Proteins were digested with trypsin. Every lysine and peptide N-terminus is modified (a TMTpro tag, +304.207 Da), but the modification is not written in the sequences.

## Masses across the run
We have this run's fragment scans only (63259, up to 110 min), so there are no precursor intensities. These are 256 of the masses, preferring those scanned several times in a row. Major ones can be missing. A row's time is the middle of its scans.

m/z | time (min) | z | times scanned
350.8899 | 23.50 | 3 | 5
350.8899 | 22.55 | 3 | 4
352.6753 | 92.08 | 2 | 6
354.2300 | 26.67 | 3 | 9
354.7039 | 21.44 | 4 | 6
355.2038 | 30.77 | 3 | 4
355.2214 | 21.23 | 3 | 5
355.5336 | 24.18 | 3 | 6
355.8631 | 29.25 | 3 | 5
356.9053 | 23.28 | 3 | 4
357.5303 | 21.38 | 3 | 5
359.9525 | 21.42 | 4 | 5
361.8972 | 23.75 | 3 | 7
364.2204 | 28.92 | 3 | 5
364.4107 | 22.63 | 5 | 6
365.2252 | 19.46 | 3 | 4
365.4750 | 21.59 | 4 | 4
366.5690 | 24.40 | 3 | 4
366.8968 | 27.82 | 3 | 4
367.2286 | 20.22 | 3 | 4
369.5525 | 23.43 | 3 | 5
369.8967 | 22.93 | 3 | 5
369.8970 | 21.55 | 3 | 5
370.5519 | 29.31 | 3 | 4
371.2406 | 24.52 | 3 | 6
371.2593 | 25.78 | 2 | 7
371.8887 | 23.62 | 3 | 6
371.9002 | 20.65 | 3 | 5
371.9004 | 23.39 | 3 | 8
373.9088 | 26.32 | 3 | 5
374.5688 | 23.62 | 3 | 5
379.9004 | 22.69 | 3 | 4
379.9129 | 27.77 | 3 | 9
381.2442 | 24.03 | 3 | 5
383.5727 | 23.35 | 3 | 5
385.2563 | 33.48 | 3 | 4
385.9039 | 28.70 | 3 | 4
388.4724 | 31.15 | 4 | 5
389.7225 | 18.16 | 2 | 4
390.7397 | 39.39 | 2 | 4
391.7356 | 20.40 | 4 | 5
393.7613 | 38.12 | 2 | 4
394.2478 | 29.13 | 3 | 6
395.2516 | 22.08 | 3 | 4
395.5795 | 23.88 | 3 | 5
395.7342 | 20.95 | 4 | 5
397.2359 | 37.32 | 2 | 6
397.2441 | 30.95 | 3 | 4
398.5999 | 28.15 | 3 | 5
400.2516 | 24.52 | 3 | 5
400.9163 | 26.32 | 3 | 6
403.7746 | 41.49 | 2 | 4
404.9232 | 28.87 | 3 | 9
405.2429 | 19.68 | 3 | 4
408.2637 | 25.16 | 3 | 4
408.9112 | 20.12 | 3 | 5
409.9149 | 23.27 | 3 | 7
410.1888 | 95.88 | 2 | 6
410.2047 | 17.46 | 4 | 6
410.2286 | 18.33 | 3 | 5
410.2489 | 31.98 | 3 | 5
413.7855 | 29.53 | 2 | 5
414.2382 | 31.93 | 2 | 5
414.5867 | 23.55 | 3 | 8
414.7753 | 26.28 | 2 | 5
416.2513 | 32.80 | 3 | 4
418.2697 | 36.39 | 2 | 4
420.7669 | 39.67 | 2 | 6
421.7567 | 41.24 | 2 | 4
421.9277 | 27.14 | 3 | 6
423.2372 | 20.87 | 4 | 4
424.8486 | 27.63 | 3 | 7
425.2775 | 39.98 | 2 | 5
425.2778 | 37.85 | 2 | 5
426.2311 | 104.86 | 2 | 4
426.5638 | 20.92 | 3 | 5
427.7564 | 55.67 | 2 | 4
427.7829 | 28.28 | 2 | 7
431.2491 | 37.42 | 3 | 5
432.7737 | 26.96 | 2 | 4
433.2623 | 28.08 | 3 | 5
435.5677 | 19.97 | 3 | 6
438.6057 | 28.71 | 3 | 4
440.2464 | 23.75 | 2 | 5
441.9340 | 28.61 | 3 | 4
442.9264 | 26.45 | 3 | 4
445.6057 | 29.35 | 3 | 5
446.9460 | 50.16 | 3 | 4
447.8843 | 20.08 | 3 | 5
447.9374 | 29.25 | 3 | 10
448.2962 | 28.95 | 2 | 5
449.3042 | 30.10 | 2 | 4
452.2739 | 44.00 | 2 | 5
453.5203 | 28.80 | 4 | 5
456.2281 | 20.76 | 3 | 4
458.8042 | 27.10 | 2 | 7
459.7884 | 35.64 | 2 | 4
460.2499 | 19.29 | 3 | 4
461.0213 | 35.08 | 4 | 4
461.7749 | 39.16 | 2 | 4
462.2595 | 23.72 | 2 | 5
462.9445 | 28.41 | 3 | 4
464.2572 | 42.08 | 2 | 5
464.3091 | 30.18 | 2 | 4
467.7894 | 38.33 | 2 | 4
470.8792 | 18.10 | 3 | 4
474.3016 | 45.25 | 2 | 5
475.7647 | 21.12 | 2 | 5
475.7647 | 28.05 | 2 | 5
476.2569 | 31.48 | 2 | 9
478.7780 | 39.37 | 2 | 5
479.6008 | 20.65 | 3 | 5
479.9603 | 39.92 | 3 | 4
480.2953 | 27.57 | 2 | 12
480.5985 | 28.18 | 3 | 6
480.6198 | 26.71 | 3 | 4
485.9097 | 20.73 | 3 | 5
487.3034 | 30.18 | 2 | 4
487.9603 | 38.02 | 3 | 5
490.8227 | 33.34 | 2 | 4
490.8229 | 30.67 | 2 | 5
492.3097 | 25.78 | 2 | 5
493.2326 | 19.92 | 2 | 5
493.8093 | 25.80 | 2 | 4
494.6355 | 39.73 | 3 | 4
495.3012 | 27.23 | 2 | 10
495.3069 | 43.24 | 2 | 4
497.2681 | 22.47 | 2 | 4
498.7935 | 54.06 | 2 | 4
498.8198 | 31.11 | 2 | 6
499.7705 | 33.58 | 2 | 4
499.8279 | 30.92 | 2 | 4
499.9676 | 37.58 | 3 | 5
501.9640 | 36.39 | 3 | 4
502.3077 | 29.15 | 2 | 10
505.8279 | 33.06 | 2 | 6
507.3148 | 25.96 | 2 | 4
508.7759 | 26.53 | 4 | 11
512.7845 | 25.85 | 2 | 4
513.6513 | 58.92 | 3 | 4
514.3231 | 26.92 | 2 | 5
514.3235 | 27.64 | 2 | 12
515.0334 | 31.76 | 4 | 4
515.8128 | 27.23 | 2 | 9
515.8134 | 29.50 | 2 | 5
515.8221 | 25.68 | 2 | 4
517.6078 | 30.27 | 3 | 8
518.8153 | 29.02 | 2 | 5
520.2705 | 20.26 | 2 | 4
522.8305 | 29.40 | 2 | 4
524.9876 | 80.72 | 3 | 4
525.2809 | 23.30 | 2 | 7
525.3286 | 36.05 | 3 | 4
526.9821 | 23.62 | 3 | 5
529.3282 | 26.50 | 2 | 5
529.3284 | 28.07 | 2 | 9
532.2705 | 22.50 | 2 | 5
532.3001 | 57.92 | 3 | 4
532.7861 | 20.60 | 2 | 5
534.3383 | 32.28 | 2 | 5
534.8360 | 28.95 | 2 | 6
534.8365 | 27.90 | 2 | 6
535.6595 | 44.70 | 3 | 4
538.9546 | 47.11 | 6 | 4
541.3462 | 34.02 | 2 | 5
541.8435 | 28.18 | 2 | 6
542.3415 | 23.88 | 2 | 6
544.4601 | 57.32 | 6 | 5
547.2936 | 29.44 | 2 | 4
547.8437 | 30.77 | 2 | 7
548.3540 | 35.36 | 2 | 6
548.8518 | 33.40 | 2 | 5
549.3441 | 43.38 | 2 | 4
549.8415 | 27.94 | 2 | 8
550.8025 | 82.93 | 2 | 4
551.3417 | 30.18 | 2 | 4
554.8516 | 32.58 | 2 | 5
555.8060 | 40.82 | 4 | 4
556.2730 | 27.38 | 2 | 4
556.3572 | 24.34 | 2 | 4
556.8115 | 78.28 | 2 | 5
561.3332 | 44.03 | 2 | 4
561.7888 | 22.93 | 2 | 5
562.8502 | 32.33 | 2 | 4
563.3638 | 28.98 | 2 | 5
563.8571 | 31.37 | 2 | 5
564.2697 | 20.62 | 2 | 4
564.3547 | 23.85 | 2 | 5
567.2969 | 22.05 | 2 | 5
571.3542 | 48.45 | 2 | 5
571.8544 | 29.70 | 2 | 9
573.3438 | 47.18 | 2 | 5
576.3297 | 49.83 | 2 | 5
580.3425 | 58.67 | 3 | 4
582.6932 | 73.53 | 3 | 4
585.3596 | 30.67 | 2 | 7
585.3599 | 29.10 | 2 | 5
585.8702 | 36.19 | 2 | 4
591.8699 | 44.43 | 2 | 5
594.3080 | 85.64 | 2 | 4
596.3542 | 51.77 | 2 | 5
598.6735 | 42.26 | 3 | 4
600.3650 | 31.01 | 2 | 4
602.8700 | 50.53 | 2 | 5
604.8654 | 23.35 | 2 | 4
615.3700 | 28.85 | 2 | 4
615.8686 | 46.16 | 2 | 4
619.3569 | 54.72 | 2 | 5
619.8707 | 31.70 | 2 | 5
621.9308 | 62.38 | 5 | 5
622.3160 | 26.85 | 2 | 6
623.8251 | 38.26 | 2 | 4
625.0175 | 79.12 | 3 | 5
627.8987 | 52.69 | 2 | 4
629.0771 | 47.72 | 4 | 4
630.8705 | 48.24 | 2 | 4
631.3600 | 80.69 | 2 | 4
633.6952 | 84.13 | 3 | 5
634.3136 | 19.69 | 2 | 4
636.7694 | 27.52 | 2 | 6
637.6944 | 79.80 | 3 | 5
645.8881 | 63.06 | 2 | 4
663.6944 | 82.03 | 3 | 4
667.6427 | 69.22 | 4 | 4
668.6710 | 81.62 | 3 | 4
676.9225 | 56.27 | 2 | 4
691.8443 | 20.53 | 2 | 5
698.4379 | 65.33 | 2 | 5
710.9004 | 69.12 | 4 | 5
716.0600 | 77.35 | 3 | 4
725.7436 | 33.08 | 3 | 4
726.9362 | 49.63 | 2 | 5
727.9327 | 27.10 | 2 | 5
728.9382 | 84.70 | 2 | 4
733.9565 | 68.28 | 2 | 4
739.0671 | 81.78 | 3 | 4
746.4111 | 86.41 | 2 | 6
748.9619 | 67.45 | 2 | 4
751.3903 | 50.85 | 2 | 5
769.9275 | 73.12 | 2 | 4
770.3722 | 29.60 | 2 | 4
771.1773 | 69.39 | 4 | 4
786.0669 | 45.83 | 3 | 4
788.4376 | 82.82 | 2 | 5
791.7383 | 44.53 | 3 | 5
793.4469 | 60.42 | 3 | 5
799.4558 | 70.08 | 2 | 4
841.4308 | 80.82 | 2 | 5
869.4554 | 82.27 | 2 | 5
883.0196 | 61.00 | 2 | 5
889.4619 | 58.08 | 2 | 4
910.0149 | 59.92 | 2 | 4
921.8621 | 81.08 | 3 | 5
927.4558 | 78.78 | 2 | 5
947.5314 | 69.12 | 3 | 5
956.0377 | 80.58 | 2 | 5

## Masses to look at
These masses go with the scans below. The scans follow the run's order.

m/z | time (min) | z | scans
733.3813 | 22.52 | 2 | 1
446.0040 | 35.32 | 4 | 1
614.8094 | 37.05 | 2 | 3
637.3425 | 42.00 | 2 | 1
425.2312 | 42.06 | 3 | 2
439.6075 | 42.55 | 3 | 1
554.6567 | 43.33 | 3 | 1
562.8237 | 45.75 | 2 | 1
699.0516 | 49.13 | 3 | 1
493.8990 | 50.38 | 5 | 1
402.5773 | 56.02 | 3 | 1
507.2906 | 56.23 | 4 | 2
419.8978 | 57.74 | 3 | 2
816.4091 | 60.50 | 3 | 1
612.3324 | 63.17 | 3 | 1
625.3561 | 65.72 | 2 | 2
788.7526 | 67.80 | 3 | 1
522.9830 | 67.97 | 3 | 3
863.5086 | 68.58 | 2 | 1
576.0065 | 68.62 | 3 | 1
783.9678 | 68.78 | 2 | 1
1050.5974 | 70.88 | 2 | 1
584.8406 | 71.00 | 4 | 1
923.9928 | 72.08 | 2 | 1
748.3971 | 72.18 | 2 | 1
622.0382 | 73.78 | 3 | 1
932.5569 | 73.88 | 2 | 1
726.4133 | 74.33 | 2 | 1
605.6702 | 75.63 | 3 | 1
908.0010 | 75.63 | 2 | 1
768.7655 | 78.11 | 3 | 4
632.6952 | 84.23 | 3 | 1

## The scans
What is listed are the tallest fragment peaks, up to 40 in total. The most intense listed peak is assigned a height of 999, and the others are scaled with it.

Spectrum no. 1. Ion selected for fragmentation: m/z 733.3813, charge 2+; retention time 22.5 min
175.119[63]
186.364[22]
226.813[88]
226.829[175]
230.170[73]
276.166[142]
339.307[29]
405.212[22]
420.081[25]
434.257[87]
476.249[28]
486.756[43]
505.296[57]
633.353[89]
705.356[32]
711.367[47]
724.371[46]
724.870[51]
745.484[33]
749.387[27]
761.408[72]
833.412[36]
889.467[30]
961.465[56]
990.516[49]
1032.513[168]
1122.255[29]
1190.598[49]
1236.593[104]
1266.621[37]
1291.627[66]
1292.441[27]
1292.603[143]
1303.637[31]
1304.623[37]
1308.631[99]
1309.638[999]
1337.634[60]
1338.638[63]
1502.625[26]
Likeliest peptide: Q(+0.98)AQQQTAETR (99%)
Annotated peaks: 175.119 (y(1)+), 276.166 (y(2)+), 405.212 (y(3)+), 476.249 (y(4)+), 705.356 (y(6)+), 833.412 (y(7)+), 961.465 (y(8)+), 1032.513 (y(9)+), 434.257 (b(1)+), 505.296 (b(2)+), 633.353 (b(3)+), 761.408 (b(4)+), 889.467 (b(5)+), 990.516 (b(6)+), 1190.598 (b(8)+), 1291.627 (b(9)+), 724.371 (prec-H2O++), 724.870 (prec-NH3++)

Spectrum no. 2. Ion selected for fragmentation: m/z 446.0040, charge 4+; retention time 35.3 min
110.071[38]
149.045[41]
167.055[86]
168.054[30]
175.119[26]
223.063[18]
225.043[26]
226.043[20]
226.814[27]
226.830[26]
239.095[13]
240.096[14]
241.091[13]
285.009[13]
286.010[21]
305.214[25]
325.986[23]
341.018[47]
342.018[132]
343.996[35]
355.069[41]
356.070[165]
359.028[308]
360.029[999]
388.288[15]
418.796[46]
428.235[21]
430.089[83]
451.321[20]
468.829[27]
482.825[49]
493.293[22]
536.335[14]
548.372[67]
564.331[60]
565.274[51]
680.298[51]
Likeliest peptide: VKQHN(+0.98)NFER (85%) / other (15%)
Annotated peaks: 175.119 (y(1)+), 565.274 (y(4)+), 680.298 (y(5)+), 418.796 (b(2)++), 482.825 (b(3)++), 110.071 (imm H), 305.214 (cleaved tag)

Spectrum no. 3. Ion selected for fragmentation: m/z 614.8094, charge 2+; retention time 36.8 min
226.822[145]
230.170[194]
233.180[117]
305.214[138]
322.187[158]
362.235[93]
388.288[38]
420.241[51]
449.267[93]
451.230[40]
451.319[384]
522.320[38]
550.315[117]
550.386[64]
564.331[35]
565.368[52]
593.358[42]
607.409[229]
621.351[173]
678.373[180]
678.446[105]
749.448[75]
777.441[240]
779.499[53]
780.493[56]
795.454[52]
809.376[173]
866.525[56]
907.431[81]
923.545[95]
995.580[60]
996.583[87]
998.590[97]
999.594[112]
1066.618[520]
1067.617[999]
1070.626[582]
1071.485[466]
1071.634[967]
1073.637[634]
Likeliest peptide: DQTEEFR (25%) / other (75%)
Annotated peaks: 322.187 (y(2)+), 451.230 (y(3)+), 809.376 (y(6)+), 420.241 (b(1)+), 907.431 (b(5)+), 621.351 (a(3)+), 305.214 (cleaved tag)

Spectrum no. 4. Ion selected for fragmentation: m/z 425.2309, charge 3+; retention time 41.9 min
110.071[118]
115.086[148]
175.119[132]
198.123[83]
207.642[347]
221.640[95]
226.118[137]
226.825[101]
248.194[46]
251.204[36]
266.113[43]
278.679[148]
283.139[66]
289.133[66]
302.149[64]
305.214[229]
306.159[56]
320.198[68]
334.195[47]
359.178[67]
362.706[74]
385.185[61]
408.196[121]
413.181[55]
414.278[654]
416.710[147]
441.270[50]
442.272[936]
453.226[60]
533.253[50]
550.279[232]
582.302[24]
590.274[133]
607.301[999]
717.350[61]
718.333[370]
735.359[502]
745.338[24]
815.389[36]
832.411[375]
Likeliest peptide: HPQGPFMR (99%)
Annotated peaks: 175.119 (y(1)+), 306.159 (y(2)+), 453.226 (y(3)+), 550.279 (y(4)+), 607.301 (y(5)+), 735.359 (y(6)+), 832.411 (y(7)+), 416.710 (y(7)++), 442.272 (b(1)+), 221.640 (b(1)++), 334.195 (b(3)++), 362.706 (b(4)++), 289.133 (y(2)-NH3+), 533.253 (y(4)-NH3+), 590.274 (y(5)-NH3+), 718.333 (y(6)-NH3+), 815.389 (y(7)-NH3+), 408.196 (y(7)-NH3++), 414.278 (a(1)+), 198.123 (internal PQ-CO), 226.118 (internal PQ), 283.139 (internal PQG), 302.149 (internal GPF), 110.071 (imm H), 305.214 (cleaved tag)

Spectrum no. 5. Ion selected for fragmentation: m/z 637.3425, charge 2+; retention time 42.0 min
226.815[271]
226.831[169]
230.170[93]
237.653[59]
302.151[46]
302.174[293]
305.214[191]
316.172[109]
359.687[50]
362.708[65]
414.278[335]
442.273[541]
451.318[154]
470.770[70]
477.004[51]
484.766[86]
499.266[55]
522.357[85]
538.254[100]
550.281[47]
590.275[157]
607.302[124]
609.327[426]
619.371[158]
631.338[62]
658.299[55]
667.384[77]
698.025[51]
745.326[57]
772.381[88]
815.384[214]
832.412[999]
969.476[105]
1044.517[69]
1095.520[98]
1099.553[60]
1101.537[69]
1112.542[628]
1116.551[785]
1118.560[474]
The same neutral mass as scan 4, at another charge and at about the same time. The peaks in common include that scan's b(1)+, b(4)++, y(4)+, y(5)+ and y(7)+.
Likeliest peptide: HPQGPFMR (98%)
Annotated peaks: 550.281 (y(4)+), 607.302 (y(5)+), 832.412 (y(7)+), 442.273 (b(1)+), 667.384 (b(3)+), 362.708 (b(4)++), 484.766 (b(6)++), 590.275 (y(5)-NH3+), 815.384 (y(7)-NH3+), 414.278 (a(1)+), 302.151 (internal GPF), 658.299 (internal PQGPFM), 305.214 (cleaved tag)

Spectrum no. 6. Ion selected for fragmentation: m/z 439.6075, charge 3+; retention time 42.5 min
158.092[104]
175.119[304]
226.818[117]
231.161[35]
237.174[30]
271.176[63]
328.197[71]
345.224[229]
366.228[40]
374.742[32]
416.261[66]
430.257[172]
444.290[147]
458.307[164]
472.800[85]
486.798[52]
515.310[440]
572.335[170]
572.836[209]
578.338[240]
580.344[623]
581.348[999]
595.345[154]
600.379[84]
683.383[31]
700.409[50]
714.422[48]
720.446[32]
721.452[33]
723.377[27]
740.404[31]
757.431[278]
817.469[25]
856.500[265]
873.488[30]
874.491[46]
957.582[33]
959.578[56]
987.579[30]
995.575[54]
Likeliest peptide: RVGNQLGLR (99%)
Annotated peaks: 175.119 (y(1)+), 345.224 (y(3)+), 458.307 (y(4)+), 700.409 (y(6)+), 757.431 (y(7)+), 856.500 (y(8)+), 231.161 (b(1)++), 366.228 (b(4)++), 430.257 (b(5)++), 486.798 (b(6)++), 515.310 (b(7)++), 158.092 (y(1)-NH3+), 271.176 (y(2)-NH3+), 328.197 (y(3)-NH3+), 683.383 (y(6)-NH3+), 740.404 (y(7)-NH3+), 600.379 (b(3)-NH3+), 714.422 (b(4)-NH3+)

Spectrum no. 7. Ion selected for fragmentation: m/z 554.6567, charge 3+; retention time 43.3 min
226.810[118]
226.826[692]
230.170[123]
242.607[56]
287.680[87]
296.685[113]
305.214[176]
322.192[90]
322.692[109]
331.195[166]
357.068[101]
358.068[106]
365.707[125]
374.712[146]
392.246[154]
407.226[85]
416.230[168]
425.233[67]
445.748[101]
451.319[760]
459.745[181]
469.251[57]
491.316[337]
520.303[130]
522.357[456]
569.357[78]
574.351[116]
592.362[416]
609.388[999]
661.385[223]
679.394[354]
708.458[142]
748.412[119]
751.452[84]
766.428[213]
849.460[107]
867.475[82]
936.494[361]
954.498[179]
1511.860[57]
Likeliest peptide: SVTSSTSVSAK (99%)
Annotated peaks: 451.319 (y(1)+), 522.357 (y(2)+), 609.388 (y(3)+), 708.458 (y(4)+), 392.246 (b(1)+), 491.316 (b(2)+), 592.362 (b(3)+), 679.394 (b(4)+), 766.428 (b(5)+), 867.475 (b(6)+), 954.498 (b(7)+), 296.685 (y(3)-NH3++), 574.351 (b(3)-H2O+), 661.385 (b(4)-H2O+), 748.412 (b(5)-H2O+), 849.460 (b(6)-H2O+), 936.494 (b(7)-H2O+), 305.214 (cleaved tag)

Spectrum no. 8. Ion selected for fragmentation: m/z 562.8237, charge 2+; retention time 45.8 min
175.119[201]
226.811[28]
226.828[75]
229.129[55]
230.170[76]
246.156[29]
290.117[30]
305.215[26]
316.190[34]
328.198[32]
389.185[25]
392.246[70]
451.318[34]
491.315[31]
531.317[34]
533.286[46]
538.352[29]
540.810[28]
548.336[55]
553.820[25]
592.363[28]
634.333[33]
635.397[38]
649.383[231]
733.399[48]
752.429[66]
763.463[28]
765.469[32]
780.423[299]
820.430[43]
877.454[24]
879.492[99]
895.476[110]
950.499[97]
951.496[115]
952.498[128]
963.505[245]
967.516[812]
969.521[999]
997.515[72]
Likeliest peptide: SVTGMVAR (99%)
Annotated peaks: 175.119 (y(1)+), 246.156 (y(2)+), 533.286 (y(5)+), 634.333 (y(6)+), 733.399 (y(7)+), 392.246 (b(1)+), 491.315 (b(2)+), 592.363 (b(3)+), 649.383 (b(4)+), 780.423 (b(5)+), 879.492 (b(6)+), 229.129 (y(2)-NH3+), 328.198 (y(3)-NH3+), 752.429 (a(5)+), 553.820 (prec-H2O++), 290.117 (internal TGM), 389.185 (internal VTGM), 305.215 (cleaved tag)

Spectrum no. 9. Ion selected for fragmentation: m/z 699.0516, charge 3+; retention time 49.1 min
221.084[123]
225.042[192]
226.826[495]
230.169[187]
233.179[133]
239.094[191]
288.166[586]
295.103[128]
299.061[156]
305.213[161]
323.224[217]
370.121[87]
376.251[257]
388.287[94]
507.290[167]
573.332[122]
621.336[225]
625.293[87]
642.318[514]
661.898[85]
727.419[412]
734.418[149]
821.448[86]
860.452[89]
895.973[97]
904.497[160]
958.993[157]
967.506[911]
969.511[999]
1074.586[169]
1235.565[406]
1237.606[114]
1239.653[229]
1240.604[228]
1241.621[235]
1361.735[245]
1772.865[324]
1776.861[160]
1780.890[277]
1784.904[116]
Likeliest peptide: AMNISEAKPQEP(+15.99)R (75%) / other (25%)
Annotated peaks: 288.166 (y(2)+), 642.318 (y(5)+), 573.332 (y(7)++), 1361.735 (y(9)+), 860.452 (y(12)++), 376.251 (b(1)+), 507.290 (b(2)+), 621.336 (b(3)+), 734.418 (b(4)+), 821.448 (b(5)+), 727.419 (b(8)++), 904.497 (b(11)++), 625.293 (y(5)-NH3+), 895.973 (b(11)-NH3++), 305.213 (cleaved tag)

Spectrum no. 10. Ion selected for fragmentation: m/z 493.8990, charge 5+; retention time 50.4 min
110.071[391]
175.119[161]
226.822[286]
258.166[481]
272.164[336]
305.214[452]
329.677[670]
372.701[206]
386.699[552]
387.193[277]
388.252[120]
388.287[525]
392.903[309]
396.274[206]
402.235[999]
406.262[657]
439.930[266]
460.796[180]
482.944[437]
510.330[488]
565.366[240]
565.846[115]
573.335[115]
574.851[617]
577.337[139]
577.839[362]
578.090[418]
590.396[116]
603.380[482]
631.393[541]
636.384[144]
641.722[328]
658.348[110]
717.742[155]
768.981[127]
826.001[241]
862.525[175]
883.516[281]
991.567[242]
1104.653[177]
Likeliest peptide: THDNKLQ(+0.98)VEAIKR (75%) / THDN(+0.98)KLQVEAIKR (20%)
Same sequence; the site is what is uncertain.
Annotated peaks for the first candidate: 175.119 (y(1)+), 396.274 (y(4)++), 460.796 (y(5)++), 510.330 (y(6)++), 574.851 (y(7)++), 631.393 (y(8)++), 565.366 (y(9)+++), 603.380 (y(10)+++), 641.722 (y(11)+++), 406.262 (b(1)+), 272.164 (b(2)++), 658.348 (b(3)+), 329.677 (b(3)++), 386.699 (b(4)++), 402.235 (b(5)+++), 439.930 (b(6)+++), 482.944 (b(7)+++), 590.396 (y(2)-NH3+), 565.846 (y(7)-H2O++), 110.071 (imm H), 305.214 (cleaved tag)

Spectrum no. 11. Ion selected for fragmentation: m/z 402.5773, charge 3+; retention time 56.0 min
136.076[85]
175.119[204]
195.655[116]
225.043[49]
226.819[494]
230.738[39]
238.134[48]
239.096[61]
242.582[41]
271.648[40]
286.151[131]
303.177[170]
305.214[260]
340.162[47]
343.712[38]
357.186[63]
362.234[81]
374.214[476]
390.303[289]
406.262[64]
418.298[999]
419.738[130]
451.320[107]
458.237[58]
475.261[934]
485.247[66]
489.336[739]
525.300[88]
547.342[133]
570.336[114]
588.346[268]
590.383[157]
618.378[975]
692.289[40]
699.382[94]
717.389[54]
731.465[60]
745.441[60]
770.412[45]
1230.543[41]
Likeliest peptide: IAELTAQR (99%)
Annotated peaks: 175.119 (y(1)+), 303.177 (y(2)+), 374.214 (y(3)+), 475.261 (y(4)+), 238.134 (y(4)++), 588.346 (y(5)+), 717.389 (y(6)+), 418.298 (b(1)+), 489.336 (b(2)+), 618.378 (b(3)+), 731.465 (b(4)+), 286.151 (y(2)-NH3+), 357.186 (y(3)-NH3+), 458.237 (y(4)-NH3+), 570.336 (y(5)-H2O+), 699.382 (y(6)-H2O+), 770.412 (y(7)-H2O+), 390.303 (a(1)+), 590.383 (a(3)+), 305.214 (cleaved tag)

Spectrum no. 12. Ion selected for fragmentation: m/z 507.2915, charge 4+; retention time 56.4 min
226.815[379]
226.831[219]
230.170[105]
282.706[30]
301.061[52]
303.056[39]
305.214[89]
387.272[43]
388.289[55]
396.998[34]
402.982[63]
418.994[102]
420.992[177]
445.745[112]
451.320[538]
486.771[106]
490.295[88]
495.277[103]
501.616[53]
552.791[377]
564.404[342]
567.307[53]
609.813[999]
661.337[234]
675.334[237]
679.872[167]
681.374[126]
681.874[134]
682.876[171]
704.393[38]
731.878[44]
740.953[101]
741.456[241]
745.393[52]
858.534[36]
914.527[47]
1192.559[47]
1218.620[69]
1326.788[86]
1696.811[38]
Likeliest peptide: HRYEVN(+0.98)NMLLK (95%)
Annotated peaks: 451.320 (y(1)+), 564.404 (y(2)+), 282.706 (y(2)++), 445.745 (b(4)++), 495.277 (b(5)++), 552.791 (b(6)++), 1218.620 (b(7)+), 609.813 (b(7)++), 675.334 (b(8)++), 731.878 (b(9)++), 305.214 (cleaved tag)

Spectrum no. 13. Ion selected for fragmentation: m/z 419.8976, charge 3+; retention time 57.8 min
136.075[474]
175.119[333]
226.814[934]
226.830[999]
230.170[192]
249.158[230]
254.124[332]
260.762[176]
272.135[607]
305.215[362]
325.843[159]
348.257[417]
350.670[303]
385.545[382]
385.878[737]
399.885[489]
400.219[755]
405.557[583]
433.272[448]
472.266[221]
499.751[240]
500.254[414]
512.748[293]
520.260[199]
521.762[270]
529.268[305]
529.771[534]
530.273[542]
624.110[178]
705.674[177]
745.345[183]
Likeliest peptide: none found

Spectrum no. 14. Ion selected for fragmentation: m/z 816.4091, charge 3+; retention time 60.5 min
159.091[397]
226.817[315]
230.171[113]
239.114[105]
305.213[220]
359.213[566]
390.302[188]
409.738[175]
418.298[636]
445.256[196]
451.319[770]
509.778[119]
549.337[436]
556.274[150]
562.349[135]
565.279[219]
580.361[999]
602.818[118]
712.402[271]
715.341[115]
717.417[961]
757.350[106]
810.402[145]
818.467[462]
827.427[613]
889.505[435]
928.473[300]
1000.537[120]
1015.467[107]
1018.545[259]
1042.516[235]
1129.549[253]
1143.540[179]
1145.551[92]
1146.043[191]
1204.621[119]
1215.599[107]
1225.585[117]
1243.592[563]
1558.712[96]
Likeliest peptide: IMYDTNSNWEATHEK (99%)
Annotated peaks: 451.319 (y(1)+), 580.361 (y(2)+), 717.417 (y(3)+), 359.213 (y(3)++), 818.467 (y(4)+), 409.738 (y(4)++), 889.505 (y(5)+), 445.256 (y(5)++), 1018.545 (y(6)+), 509.778 (y(6)++), 1204.621 (y(7)+), 602.818 (y(7)++), 1015.467 (y(14)++), 418.298 (b(1)+), 549.337 (b(2)+), 712.402 (b(3)+), 827.427 (b(4)+), 928.473 (b(5)+), 1042.516 (b(6)+), 1129.549 (b(7)+), 1243.592 (b(8)+), 1558.712 (b(10)+), 562.349 (y(2)-H2O+), 1000.537 (y(6)-H2O+), 1225.585 (b(8)-H2O+), 390.302 (a(1)+), 1215.599 (a(8)+), 810.402 (prec-H2O+++), 239.114 (internal TH), 159.091 (imm W), 305.213 (cleaved tag)

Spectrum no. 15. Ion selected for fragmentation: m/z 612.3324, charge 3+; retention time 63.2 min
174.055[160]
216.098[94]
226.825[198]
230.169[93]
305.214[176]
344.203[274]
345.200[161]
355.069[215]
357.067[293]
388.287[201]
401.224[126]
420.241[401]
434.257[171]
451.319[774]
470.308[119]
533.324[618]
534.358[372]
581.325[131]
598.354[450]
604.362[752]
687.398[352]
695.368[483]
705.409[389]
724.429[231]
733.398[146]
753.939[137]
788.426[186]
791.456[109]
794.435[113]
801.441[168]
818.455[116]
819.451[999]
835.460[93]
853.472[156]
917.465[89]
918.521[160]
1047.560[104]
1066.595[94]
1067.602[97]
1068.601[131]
Likeliest peptide: DIATNVEW(+3.99)M(+15.99)K (90%)
Annotated peaks: 451.319 (y(1)+), 598.354 (y(2)+), 788.426 (y(3)+), 917.465 (y(4)+), 420.241 (b(1)+), 533.324 (b(2)+), 604.362 (b(3)+), 705.409 (b(4)+), 819.451 (b(5)+), 918.521 (b(6)+), 1047.560 (b(7)+), 534.358 (y(2)-CH4SO+), 581.325 (y(2)-NH3+), 724.429 (y(3)-CH4SO+), 853.472 (y(4)-CH4SO+), 687.398 (b(4)-H2O+), 801.441 (b(5)-H2O+), 791.456 (a(5)+), 216.098 (internal TN), 305.214 (cleaved tag)

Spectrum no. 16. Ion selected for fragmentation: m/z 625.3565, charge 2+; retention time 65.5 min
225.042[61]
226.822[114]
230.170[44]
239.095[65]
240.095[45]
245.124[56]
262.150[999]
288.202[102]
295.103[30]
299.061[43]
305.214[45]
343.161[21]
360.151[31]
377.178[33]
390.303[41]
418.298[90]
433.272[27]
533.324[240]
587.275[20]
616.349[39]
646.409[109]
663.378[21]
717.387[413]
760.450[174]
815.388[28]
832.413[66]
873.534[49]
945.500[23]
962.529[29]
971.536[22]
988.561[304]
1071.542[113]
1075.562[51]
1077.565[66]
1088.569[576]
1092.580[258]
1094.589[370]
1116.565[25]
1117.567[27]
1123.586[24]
Likeliest peptide: LDLNLDSR (99%)
Annotated peaks: 262.150 (y(2)+), 377.178 (y(3)+), 717.387 (y(6)+), 832.413 (y(7)+), 418.298 (b(1)+), 533.324 (b(2)+), 646.409 (b(3)+), 760.450 (b(4)+), 873.534 (b(5)+), 988.561 (b(6)+), 245.124 (y(2)-NH3+), 360.151 (y(3)-NH3+), 587.275 (y(5)-NH3+), 815.388 (y(7)-NH3+), 971.536 (b(6)-NH3+), 390.303 (a(1)+), 616.349 (prec-H2O++), 343.161 (internal DLN), 305.214 (cleaved tag)

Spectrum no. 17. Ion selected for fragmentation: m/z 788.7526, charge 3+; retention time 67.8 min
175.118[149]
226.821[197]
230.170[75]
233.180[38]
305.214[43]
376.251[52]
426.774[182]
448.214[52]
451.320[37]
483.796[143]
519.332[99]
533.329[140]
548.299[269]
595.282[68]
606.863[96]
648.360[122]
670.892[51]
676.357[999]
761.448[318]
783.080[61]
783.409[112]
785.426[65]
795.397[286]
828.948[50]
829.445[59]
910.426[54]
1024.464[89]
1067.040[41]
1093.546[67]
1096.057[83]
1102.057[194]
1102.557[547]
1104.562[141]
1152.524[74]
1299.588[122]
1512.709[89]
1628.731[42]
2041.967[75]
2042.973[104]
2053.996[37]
Likeliest peptide: KDNVFQNDSIFTGDR (99%)
Annotated peaks: 175.118 (y(1)+), 448.214 (y(4)+), 595.282 (y(5)+), 795.397 (y(7)+), 910.426 (y(8)+), 1024.464 (y(9)+), 1152.524 (y(10)+), 1299.588 (y(11)+), 1512.709 (y(13)+), 426.774 (b(2)++), 483.796 (b(3)++), 533.329 (b(4)++), 606.863 (b(5)++), 670.892 (b(6)++), 785.426 (b(8)++), 828.948 (b(9)++), 783.080 (prec-NH3+++), 305.214 (cleaved tag), 783.409 (prec-NH3+++ isotope), 829.445 (b(9)++ isotope)

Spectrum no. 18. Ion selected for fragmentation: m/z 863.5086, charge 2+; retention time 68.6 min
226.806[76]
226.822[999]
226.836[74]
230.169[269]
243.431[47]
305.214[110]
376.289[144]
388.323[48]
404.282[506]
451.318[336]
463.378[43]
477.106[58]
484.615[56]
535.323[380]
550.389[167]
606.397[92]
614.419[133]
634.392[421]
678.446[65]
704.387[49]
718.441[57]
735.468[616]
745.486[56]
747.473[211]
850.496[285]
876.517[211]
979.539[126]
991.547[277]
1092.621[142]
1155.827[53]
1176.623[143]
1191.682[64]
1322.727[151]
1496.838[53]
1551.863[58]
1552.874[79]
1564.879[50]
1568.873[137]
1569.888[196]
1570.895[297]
Likeliest peptide: VMVLEN(+0.98)GQVK (99%)
Annotated peaks: 451.318 (y(1)+), 550.389 (y(2)+), 678.446 (y(3)+), 735.468 (y(4)+), 850.496 (y(5)+), 979.539 (y(6)+), 1092.621 (y(7)+), 1191.682 (y(8)+), 1322.727 (y(9)+), 404.282 (b(1)+), 535.323 (b(2)+), 634.392 (b(3)+), 747.473 (b(4)+), 876.517 (b(5)+), 991.547 (b(6)+), 1176.623 (b(8)+), 718.441 (y(4)-NH3+), 376.289 (a(1)+), 606.397 (a(3)+), 305.214 (cleaved tag)

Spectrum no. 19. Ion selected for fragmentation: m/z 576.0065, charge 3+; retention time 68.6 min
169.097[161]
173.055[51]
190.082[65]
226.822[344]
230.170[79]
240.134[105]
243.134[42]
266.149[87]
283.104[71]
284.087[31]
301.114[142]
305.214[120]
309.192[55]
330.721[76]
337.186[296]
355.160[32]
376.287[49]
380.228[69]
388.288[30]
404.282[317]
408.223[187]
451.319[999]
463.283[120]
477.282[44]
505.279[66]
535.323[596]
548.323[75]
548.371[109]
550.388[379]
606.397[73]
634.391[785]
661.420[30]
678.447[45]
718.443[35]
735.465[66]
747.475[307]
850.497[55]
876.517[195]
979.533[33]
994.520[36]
The same neutral mass as scan 18, in a different charge state and at about the same time. The peaks in common include that scan's b(4)+, b(5)+, y(1)+, y(2)+, y(3)+, y(4)+, y(5)+ and y(6)+.
Likeliest peptide: VMVLEN(+0.98)GQVK (99%)
Annotated peaks: 451.319 (y(1)+), 550.388 (y(2)+), 678.447 (y(3)+), 735.465 (y(4)+), 850.497 (y(5)+), 979.533 (y(6)+), 404.282 (b(1)+), 535.323 (b(2)+), 634.391 (b(3)+), 747.475 (b(4)+), 876.517 (b(5)+), 661.420 (y(3)-NH3+), 718.443 (y(4)-NH3+), 376.287 (a(1)+), 606.397 (a(3)+), 173.055 (internal N(+0.98)G), 243.134 (internal LE), 301.114 (internal N(+0.98)GQ), 305.214 (cleaved tag)

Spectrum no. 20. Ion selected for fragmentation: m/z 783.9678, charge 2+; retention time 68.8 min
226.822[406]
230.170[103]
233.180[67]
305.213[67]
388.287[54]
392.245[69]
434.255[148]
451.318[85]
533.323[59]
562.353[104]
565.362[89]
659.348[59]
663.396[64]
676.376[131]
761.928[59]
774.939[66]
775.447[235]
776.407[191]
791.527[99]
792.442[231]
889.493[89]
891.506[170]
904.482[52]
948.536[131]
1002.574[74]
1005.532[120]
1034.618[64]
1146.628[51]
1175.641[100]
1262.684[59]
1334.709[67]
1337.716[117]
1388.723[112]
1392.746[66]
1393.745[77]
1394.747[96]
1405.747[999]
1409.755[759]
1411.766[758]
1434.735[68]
Likeliest peptide: EVQDLLNK (99%)
Annotated peaks: 451.318 (y(1)+), 565.362 (y(2)+), 791.527 (y(4)+), 1034.618 (y(6)+), 434.255 (b(1)+), 533.323 (b(2)+), 776.407 (b(4)+), 889.493 (b(5)+), 1002.574 (b(6)+), 775.447 (prec-NH3++), 305.213 (cleaved tag)
Likely co-fragmented peptide: SGLTEVGPTVFR, charge 2, m/z 783.94; its peaks: 562.353 (b(3)+), 663.396 (b(4)+), 676.376 (y(6)+), 792.442 (b(5)+), 891.506 (b(6)+), 904.482 (y(8)+), 1005.532 (y(9)+), 1146.628 (b(9)+), 1175.641 (y(11)+)

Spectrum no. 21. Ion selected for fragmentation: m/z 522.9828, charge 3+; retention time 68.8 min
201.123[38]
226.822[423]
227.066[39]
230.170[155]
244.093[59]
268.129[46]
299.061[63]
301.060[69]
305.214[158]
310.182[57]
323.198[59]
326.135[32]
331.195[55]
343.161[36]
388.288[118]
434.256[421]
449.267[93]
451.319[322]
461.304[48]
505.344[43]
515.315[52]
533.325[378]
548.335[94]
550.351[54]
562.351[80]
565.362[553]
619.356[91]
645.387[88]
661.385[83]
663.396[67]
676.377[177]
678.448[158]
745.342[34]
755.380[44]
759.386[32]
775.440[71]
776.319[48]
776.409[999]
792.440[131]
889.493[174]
The same neutral mass as scan 20, at another charge and at about the same time. The peaks in common include scan 20's b(1)+, b(2)+, b(4)+, b(5)+, y(1)+ and y(2)+.
Likeliest peptide: EVQDLLNK (99%)
Annotated peaks: 451.319 (y(1)+), 565.362 (y(2)+), 678.448 (y(3)+), 434.256 (b(1)+), 533.325 (b(2)+), 661.385 (b(3)+), 776.409 (b(4)+), 889.493 (b(5)+), 548.335 (y(2)-NH3+), 515.315 (b(2)-H2O+), 759.386 (b(4)-NH3+), 244.093 (internal QD), 343.161 (internal VQD), 305.214 (cleaved tag)
Likely co-fragmented peptide: SGLTEVGPTVFR, charge 3, m/z 522.96; its peaks: 449.267 (b(2)+), 562.351 (b(3)+), 619.356 (y(5)+), 663.396 (b(4)+), 676.377 (y(6)+), 775.440 (y(7)+), 792.440 (b(5)+)

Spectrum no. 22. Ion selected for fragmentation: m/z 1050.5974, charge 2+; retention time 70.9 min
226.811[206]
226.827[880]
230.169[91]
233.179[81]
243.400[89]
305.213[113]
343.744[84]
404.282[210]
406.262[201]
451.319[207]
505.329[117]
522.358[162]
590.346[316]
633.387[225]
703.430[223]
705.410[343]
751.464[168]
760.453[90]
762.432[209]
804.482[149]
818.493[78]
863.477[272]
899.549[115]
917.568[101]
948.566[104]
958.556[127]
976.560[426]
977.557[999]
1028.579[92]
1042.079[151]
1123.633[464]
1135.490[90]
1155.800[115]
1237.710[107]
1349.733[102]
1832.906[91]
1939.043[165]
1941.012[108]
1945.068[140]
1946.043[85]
Likeliest peptide: TVQETLFPETQAK (99%)
Annotated peaks: 451.319 (y(1)+), 522.358 (y(2)+), 751.464 (y(4)+), 977.557 (y(6)+), 1237.710 (y(8)+), 406.262 (b(1)+), 505.329 (b(2)+), 633.387 (b(3)+), 762.432 (b(4)+), 863.477 (b(5)+), 976.560 (b(6)+), 1123.633 (b(7)+), 1349.733 (b(9)+), 958.556 (b(6)-H2O+), 948.566 (a(6)+), 1042.079 (prec-NH3++), 305.213 (cleaved tag)

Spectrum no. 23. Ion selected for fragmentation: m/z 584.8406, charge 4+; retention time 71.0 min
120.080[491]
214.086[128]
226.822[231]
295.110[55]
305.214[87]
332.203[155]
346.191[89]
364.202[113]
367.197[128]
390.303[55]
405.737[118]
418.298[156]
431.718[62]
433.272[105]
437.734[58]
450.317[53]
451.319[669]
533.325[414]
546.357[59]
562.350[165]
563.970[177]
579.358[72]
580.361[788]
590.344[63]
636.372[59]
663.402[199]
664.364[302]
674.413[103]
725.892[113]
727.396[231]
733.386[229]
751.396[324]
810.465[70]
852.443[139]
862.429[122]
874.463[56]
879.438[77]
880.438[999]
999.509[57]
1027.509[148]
Likeliest peptide: QLQLVSAEDDLAAAKR (60%) / other (40%)
Annotated peaks: 226.822 (y(3)+++), 725.892 (y(11)++), 433.272 (b(1)+), 546.357 (b(2)+), 674.413 (b(3)+), 305.214 (cleaved tag)

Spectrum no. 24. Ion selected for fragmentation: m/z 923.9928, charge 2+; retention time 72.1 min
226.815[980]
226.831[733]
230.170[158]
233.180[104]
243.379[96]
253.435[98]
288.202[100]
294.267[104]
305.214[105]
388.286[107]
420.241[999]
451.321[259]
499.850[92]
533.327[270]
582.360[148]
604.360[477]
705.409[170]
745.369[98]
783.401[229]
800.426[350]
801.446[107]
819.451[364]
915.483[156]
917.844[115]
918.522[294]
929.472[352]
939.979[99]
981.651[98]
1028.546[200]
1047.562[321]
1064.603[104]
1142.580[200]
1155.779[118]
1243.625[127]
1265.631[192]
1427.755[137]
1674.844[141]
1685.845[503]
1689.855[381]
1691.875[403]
Relative to scan 15, the neutral mass is about 12.00 Da heavier. The peaks in common include that scan's b(1)+, b(2)+, b(3)+, b(4)+, b(5)+, b(6)+, b(7)+ and y(1)+. Shifted by that mass: that scan's y(3)+ to 800.426, y(4)+ to 929.472.
Likeliest peptide: DIATNVEW(+31.99)MK (90%)
Annotated peaks: 451.321 (y(1)+), 582.360 (y(2)+), 800.426 (y(3)+), 929.472 (y(4)+), 1028.546 (y(5)+), 1142.580 (y(6)+), 1243.625 (y(7)+), 1427.755 (y(9)+), 420.241 (b(1)+), 533.327 (b(2)+), 604.360 (b(3)+), 705.409 (b(4)+), 819.451 (b(5)+), 918.522 (b(6)+), 1047.562 (b(7)+), 1265.631 (b(8)+), 783.401 (y(3)-NH3+), 801.446 (b(5)-H2O+), 915.483 (prec-NH3++), 305.214 (cleaved tag)

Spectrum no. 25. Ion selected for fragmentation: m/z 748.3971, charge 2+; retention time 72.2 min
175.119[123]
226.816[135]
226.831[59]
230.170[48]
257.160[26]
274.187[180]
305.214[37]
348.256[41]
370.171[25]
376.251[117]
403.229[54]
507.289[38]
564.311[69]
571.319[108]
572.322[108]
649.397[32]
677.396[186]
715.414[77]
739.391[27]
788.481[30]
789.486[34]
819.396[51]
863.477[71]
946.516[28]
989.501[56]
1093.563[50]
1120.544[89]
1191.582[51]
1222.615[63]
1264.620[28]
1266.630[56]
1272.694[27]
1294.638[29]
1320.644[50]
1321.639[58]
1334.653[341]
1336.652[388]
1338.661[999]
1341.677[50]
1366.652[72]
Likeliest peptide: AMGIWTEEVR (99%)
Annotated peaks: 175.119 (y(1)+), 274.187 (y(2)+), 403.229 (y(3)+), 819.396 (y(6)+), 989.501 (y(8)+), 1120.544 (y(9)+), 376.251 (b(1)+), 507.289 (b(2)+), 564.311 (b(3)+), 677.396 (b(4)+), 863.477 (b(5)+), 1093.563 (b(7)+), 1222.615 (b(8)+), 257.160 (y(2)-NH3+), 946.516 (b(6)-H2O+), 348.256 (a(1)+), 649.397 (a(4)+), 739.391 (prec-H2O++), 305.214 (cleaved tag)

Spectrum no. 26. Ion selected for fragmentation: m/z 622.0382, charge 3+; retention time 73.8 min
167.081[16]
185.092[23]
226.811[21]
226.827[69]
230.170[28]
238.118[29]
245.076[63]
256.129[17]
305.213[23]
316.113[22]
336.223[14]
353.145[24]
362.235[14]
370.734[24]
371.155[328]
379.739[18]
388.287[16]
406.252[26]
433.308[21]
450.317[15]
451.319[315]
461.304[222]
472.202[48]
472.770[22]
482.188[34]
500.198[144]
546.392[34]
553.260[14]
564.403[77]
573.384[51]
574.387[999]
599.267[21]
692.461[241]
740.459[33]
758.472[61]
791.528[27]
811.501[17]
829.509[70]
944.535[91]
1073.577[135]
Likeliest peptide: GVIPSADEVAGLK (99%)
Annotated peaks: 451.319 (y(1)+), 564.403 (y(2)+), 692.461 (y(4)+), 791.528 (y(5)+), 362.235 (b(1)+), 461.304 (b(2)+), 574.387 (b(3)+), 758.472 (b(5)+), 829.509 (b(6)+), 944.535 (b(7)+), 1073.577 (b(8)+), 740.459 (b(5)-H2O+), 811.501 (b(6)-H2O+), 433.308 (a(2)+), 546.392 (a(3)+), 167.081 (internal PS-H2O), 185.092 (internal PS), 238.118 (internal PSA-H2O), 245.076 (internal DE), 256.129 (internal PSA), 316.113 (internal ADE), 371.155 (internal PSAD), 500.198 (internal PSADE), 599.267 (internal PSADEV), 305.213 (cleaved tag)

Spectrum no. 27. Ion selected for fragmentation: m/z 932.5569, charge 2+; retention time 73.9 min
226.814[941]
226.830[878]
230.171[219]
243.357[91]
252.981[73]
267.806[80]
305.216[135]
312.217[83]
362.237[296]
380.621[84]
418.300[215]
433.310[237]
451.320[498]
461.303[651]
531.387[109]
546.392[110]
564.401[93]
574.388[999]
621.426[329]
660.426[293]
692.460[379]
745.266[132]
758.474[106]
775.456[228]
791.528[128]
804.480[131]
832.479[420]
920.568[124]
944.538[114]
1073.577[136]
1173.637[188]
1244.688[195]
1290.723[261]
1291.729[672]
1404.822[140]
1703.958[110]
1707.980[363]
Same neutral mass as scan 26, in a different charge state and at about the same time. The peaks in common include scan 26's b(3)+, b(5)+, b(7)+, b(8)+, y(1)+, y(2)+, y(4)+ and y(5)+.
Likeliest peptide: GVIPSADEVAGLK (99%)
Annotated peaks: 451.320 (y(1)+), 564.401 (y(2)+), 621.426 (y(3)+), 692.460 (y(4)+), 791.528 (y(5)+), 920.568 (y(6)+), 1290.723 (y(10)+), 362.237 (b(1)+), 461.303 (b(2)+), 574.388 (b(3)+), 758.474 (b(5)+), 944.538 (b(7)+), 1073.577 (b(8)+), 433.310 (a(2)+), 546.392 (a(3)+), 305.216 (cleaved tag)

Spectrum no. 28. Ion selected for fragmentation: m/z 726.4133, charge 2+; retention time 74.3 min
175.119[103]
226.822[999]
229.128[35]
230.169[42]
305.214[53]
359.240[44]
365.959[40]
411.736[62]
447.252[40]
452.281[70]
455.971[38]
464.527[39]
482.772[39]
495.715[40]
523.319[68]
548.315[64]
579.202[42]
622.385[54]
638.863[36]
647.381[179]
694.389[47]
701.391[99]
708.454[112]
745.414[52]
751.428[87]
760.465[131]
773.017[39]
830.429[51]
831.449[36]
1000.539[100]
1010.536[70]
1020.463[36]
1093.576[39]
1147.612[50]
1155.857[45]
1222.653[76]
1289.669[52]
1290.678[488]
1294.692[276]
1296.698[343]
Likeliest peptide: FAVEAAAEIAR (99%)
Annotated peaks: 175.119 (y(1)+), 359.240 (y(3)+), 701.391 (y(7)+), 830.429 (y(8)+), 1000.539 (y(10)+), 452.281 (b(1)+), 523.319 (b(2)+), 622.385 (b(3)+), 751.428 (b(4)+), 1093.576 (b(8)+), 229.128 (y(2)-NH3+), 305.214 (cleaved tag)

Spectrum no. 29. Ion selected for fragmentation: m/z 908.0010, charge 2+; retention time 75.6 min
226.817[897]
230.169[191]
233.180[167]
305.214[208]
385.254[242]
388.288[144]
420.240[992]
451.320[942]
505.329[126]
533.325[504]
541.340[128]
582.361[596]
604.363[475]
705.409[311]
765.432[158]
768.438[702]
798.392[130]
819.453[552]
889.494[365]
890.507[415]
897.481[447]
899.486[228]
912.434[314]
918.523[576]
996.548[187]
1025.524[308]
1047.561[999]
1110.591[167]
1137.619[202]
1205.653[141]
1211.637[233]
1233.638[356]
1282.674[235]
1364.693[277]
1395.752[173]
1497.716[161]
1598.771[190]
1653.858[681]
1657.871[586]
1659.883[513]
Against scan 24, the neutral mass is about 31.98 Da lighter. The peaks in common include that scan's b(2)+, b(3)+, b(4)+, b(5)+, b(6)+, b(7)+, y(1)+ and y(2)+. Moved by the same mass: scan 24's b(8)+ to 1233.638, y(3)+ to 768.438, y(4)+ to 897.481, y(5)+ to 996.548, y(6)+ to 1110.591.
Likeliest peptide: DIATNVEWMK (99%)
Annotated peaks: 451.320 (y(1)+), 582.361 (y(2)+), 768.438 (y(3)+), 897.481 (y(4)+), 996.548 (y(5)+), 1110.591 (y(6)+), 1211.637 (y(7)+), 1282.674 (y(8)+), 1395.752 (y(9)+), 420.240 (b(1)+), 533.325 (b(2)+), 604.363 (b(3)+), 705.409 (b(4)+), 819.453 (b(5)+), 918.523 (b(6)+), 1047.561 (b(7)+), 1233.638 (b(8)+), 1364.693 (b(9)+), 505.329 (a(2)+), 1205.653 (a(8)+), 899.486 (prec-NH3++), 305.214 (cleaved tag)

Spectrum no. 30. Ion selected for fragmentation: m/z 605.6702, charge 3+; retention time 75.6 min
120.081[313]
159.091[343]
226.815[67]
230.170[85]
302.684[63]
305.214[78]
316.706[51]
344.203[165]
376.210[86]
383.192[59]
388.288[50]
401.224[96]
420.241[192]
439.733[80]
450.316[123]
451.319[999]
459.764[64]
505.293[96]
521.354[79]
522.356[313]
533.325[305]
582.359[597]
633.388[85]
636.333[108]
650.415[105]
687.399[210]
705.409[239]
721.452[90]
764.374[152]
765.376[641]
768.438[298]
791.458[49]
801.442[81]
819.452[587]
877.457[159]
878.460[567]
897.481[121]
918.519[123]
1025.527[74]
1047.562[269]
Same neutral mass as scan 29, in a different charge state and at about the same time. Shared peaks include that scan's b(4)+, b(5)+, b(6)+, b(7)+, y(1)+, y(2)+, y(3)+ and y(4)+.
Likeliest peptide: DIATNVEWMK (99%)
Annotated peaks: 451.319 (y(1)+), 582.359 (y(2)+), 768.438 (y(3)+), 897.481 (y(4)+), 420.241 (b(1)+), 533.325 (b(2)+), 705.409 (b(4)+), 819.452 (b(5)+), 918.519 (b(6)+), 1047.562 (b(7)+), 376.210 (y(3)-NH3++), 687.399 (b(4)-H2O+), 801.442 (b(5)-H2O+), 791.458 (a(5)+), 159.091 (imm W), 305.214 (cleaved tag)
Likely co-fragmented peptide: AEMELFAAQAK, charge 3, m/z 606.34; its peaks: 505.293 (b(2)+), 522.356 (y(2)+), 636.333 (b(3)+), 650.415 (y(3)+), 721.452 (y(4)+), 765.376 (b(4)+), 878.460 (b(5)+), 1025.527 (b(6)+)

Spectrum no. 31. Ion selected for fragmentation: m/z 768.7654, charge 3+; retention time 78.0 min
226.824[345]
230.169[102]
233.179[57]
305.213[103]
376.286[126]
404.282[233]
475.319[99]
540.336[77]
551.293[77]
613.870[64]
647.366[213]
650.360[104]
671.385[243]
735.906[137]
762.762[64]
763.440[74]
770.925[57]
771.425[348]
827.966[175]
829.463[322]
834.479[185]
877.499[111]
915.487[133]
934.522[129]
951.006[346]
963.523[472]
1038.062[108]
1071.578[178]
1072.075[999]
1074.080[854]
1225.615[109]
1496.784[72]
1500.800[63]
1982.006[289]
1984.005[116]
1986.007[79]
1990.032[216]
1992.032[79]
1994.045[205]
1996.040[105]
Likeliest peptide: VAGDKFDEAIVNYVR (99%)
Annotated peaks: 551.293 (y(4)+), 650.360 (y(5)+), 763.440 (y(6)+), 834.479 (y(7)+), 963.523 (y(8)+), 1225.615 (y(10)+), 829.463 (y(11)++), 915.487 (y(13)++), 951.006 (y(14)++), 404.282 (b(1)+), 475.319 (b(2)+), 647.366 (b(4)+), 540.336 (b(5)++), 613.870 (b(6)++), 671.385 (b(7)++), 735.906 (b(8)++), 771.425 (b(9)++), 827.966 (b(10)++), 877.499 (b(11)++), 934.522 (b(12)++), 376.286 (a(1)+), 762.762 (prec-H2O+++), 305.213 (cleaved tag)

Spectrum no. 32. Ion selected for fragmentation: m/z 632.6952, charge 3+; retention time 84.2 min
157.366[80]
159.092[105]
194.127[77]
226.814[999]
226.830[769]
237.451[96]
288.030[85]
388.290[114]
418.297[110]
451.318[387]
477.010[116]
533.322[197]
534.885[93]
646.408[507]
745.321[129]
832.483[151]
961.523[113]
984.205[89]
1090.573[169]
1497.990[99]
Likeliest peptide: DLLWEELNQK (98%)
Annotated peaks: 451.318 (y(1)+), 533.322 (b(2)+), 646.408 (b(3)+), 832.483 (b(4)+), 961.523 (b(5)+), 1090.573 (b(6)+), 159.092 (imm W)

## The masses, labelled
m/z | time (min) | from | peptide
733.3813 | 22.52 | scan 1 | Q(+0.98)AQQQTAETR
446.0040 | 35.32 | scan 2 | VKQHN(+0.98)NFER
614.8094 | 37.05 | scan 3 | DQTEEFR (only a guess)
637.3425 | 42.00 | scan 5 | HPQGPFMR
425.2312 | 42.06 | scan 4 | HPQGPFMR
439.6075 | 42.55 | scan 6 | RVGNQLGLR
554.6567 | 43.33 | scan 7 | SVTSSTSVSAK
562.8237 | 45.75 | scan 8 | SVTGMVAR
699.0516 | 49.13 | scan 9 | AMNISEAKPQEP(+15.99)R (uncertain)
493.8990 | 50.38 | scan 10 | THDNKLQ(+0.98)VEAIKR (site uncertain)
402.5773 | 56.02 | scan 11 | IAELTAQR
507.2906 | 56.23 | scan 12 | HRYEVN(+0.98)NMLLK
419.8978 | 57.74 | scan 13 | unknown
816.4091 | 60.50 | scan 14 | IMYDTNSNWEATHEK
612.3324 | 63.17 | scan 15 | DIATNVEW(+3.99)M(+15.99)K
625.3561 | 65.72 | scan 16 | LDLNLDSR
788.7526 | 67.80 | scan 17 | KDNVFQNDSIFTGDR
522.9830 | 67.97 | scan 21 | EVQDLLNK
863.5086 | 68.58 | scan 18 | VMVLEN(+0.98)GQVK
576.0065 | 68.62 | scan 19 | VMVLEN(+0.98)GQVK
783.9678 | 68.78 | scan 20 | EVQDLLNK
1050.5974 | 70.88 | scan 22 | TVQETLFPETQAK
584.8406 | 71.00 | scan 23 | QLQLVSAEDDLAAAKR (uncertain)
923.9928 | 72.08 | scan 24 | DIATNVEW(+31.99)MK
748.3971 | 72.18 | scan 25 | AMGIWTEEVR
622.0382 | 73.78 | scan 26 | GVIPSADEVAGLK
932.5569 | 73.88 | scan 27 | GVIPSADEVAGLK
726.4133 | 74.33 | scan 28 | FAVEAAAEIAR
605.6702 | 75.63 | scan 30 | DIATNVEWMK
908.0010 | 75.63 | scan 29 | DIATNVEWMK
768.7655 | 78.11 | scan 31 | VAGDKFDEAIVNYVR
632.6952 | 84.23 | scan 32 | DLLWEELNQK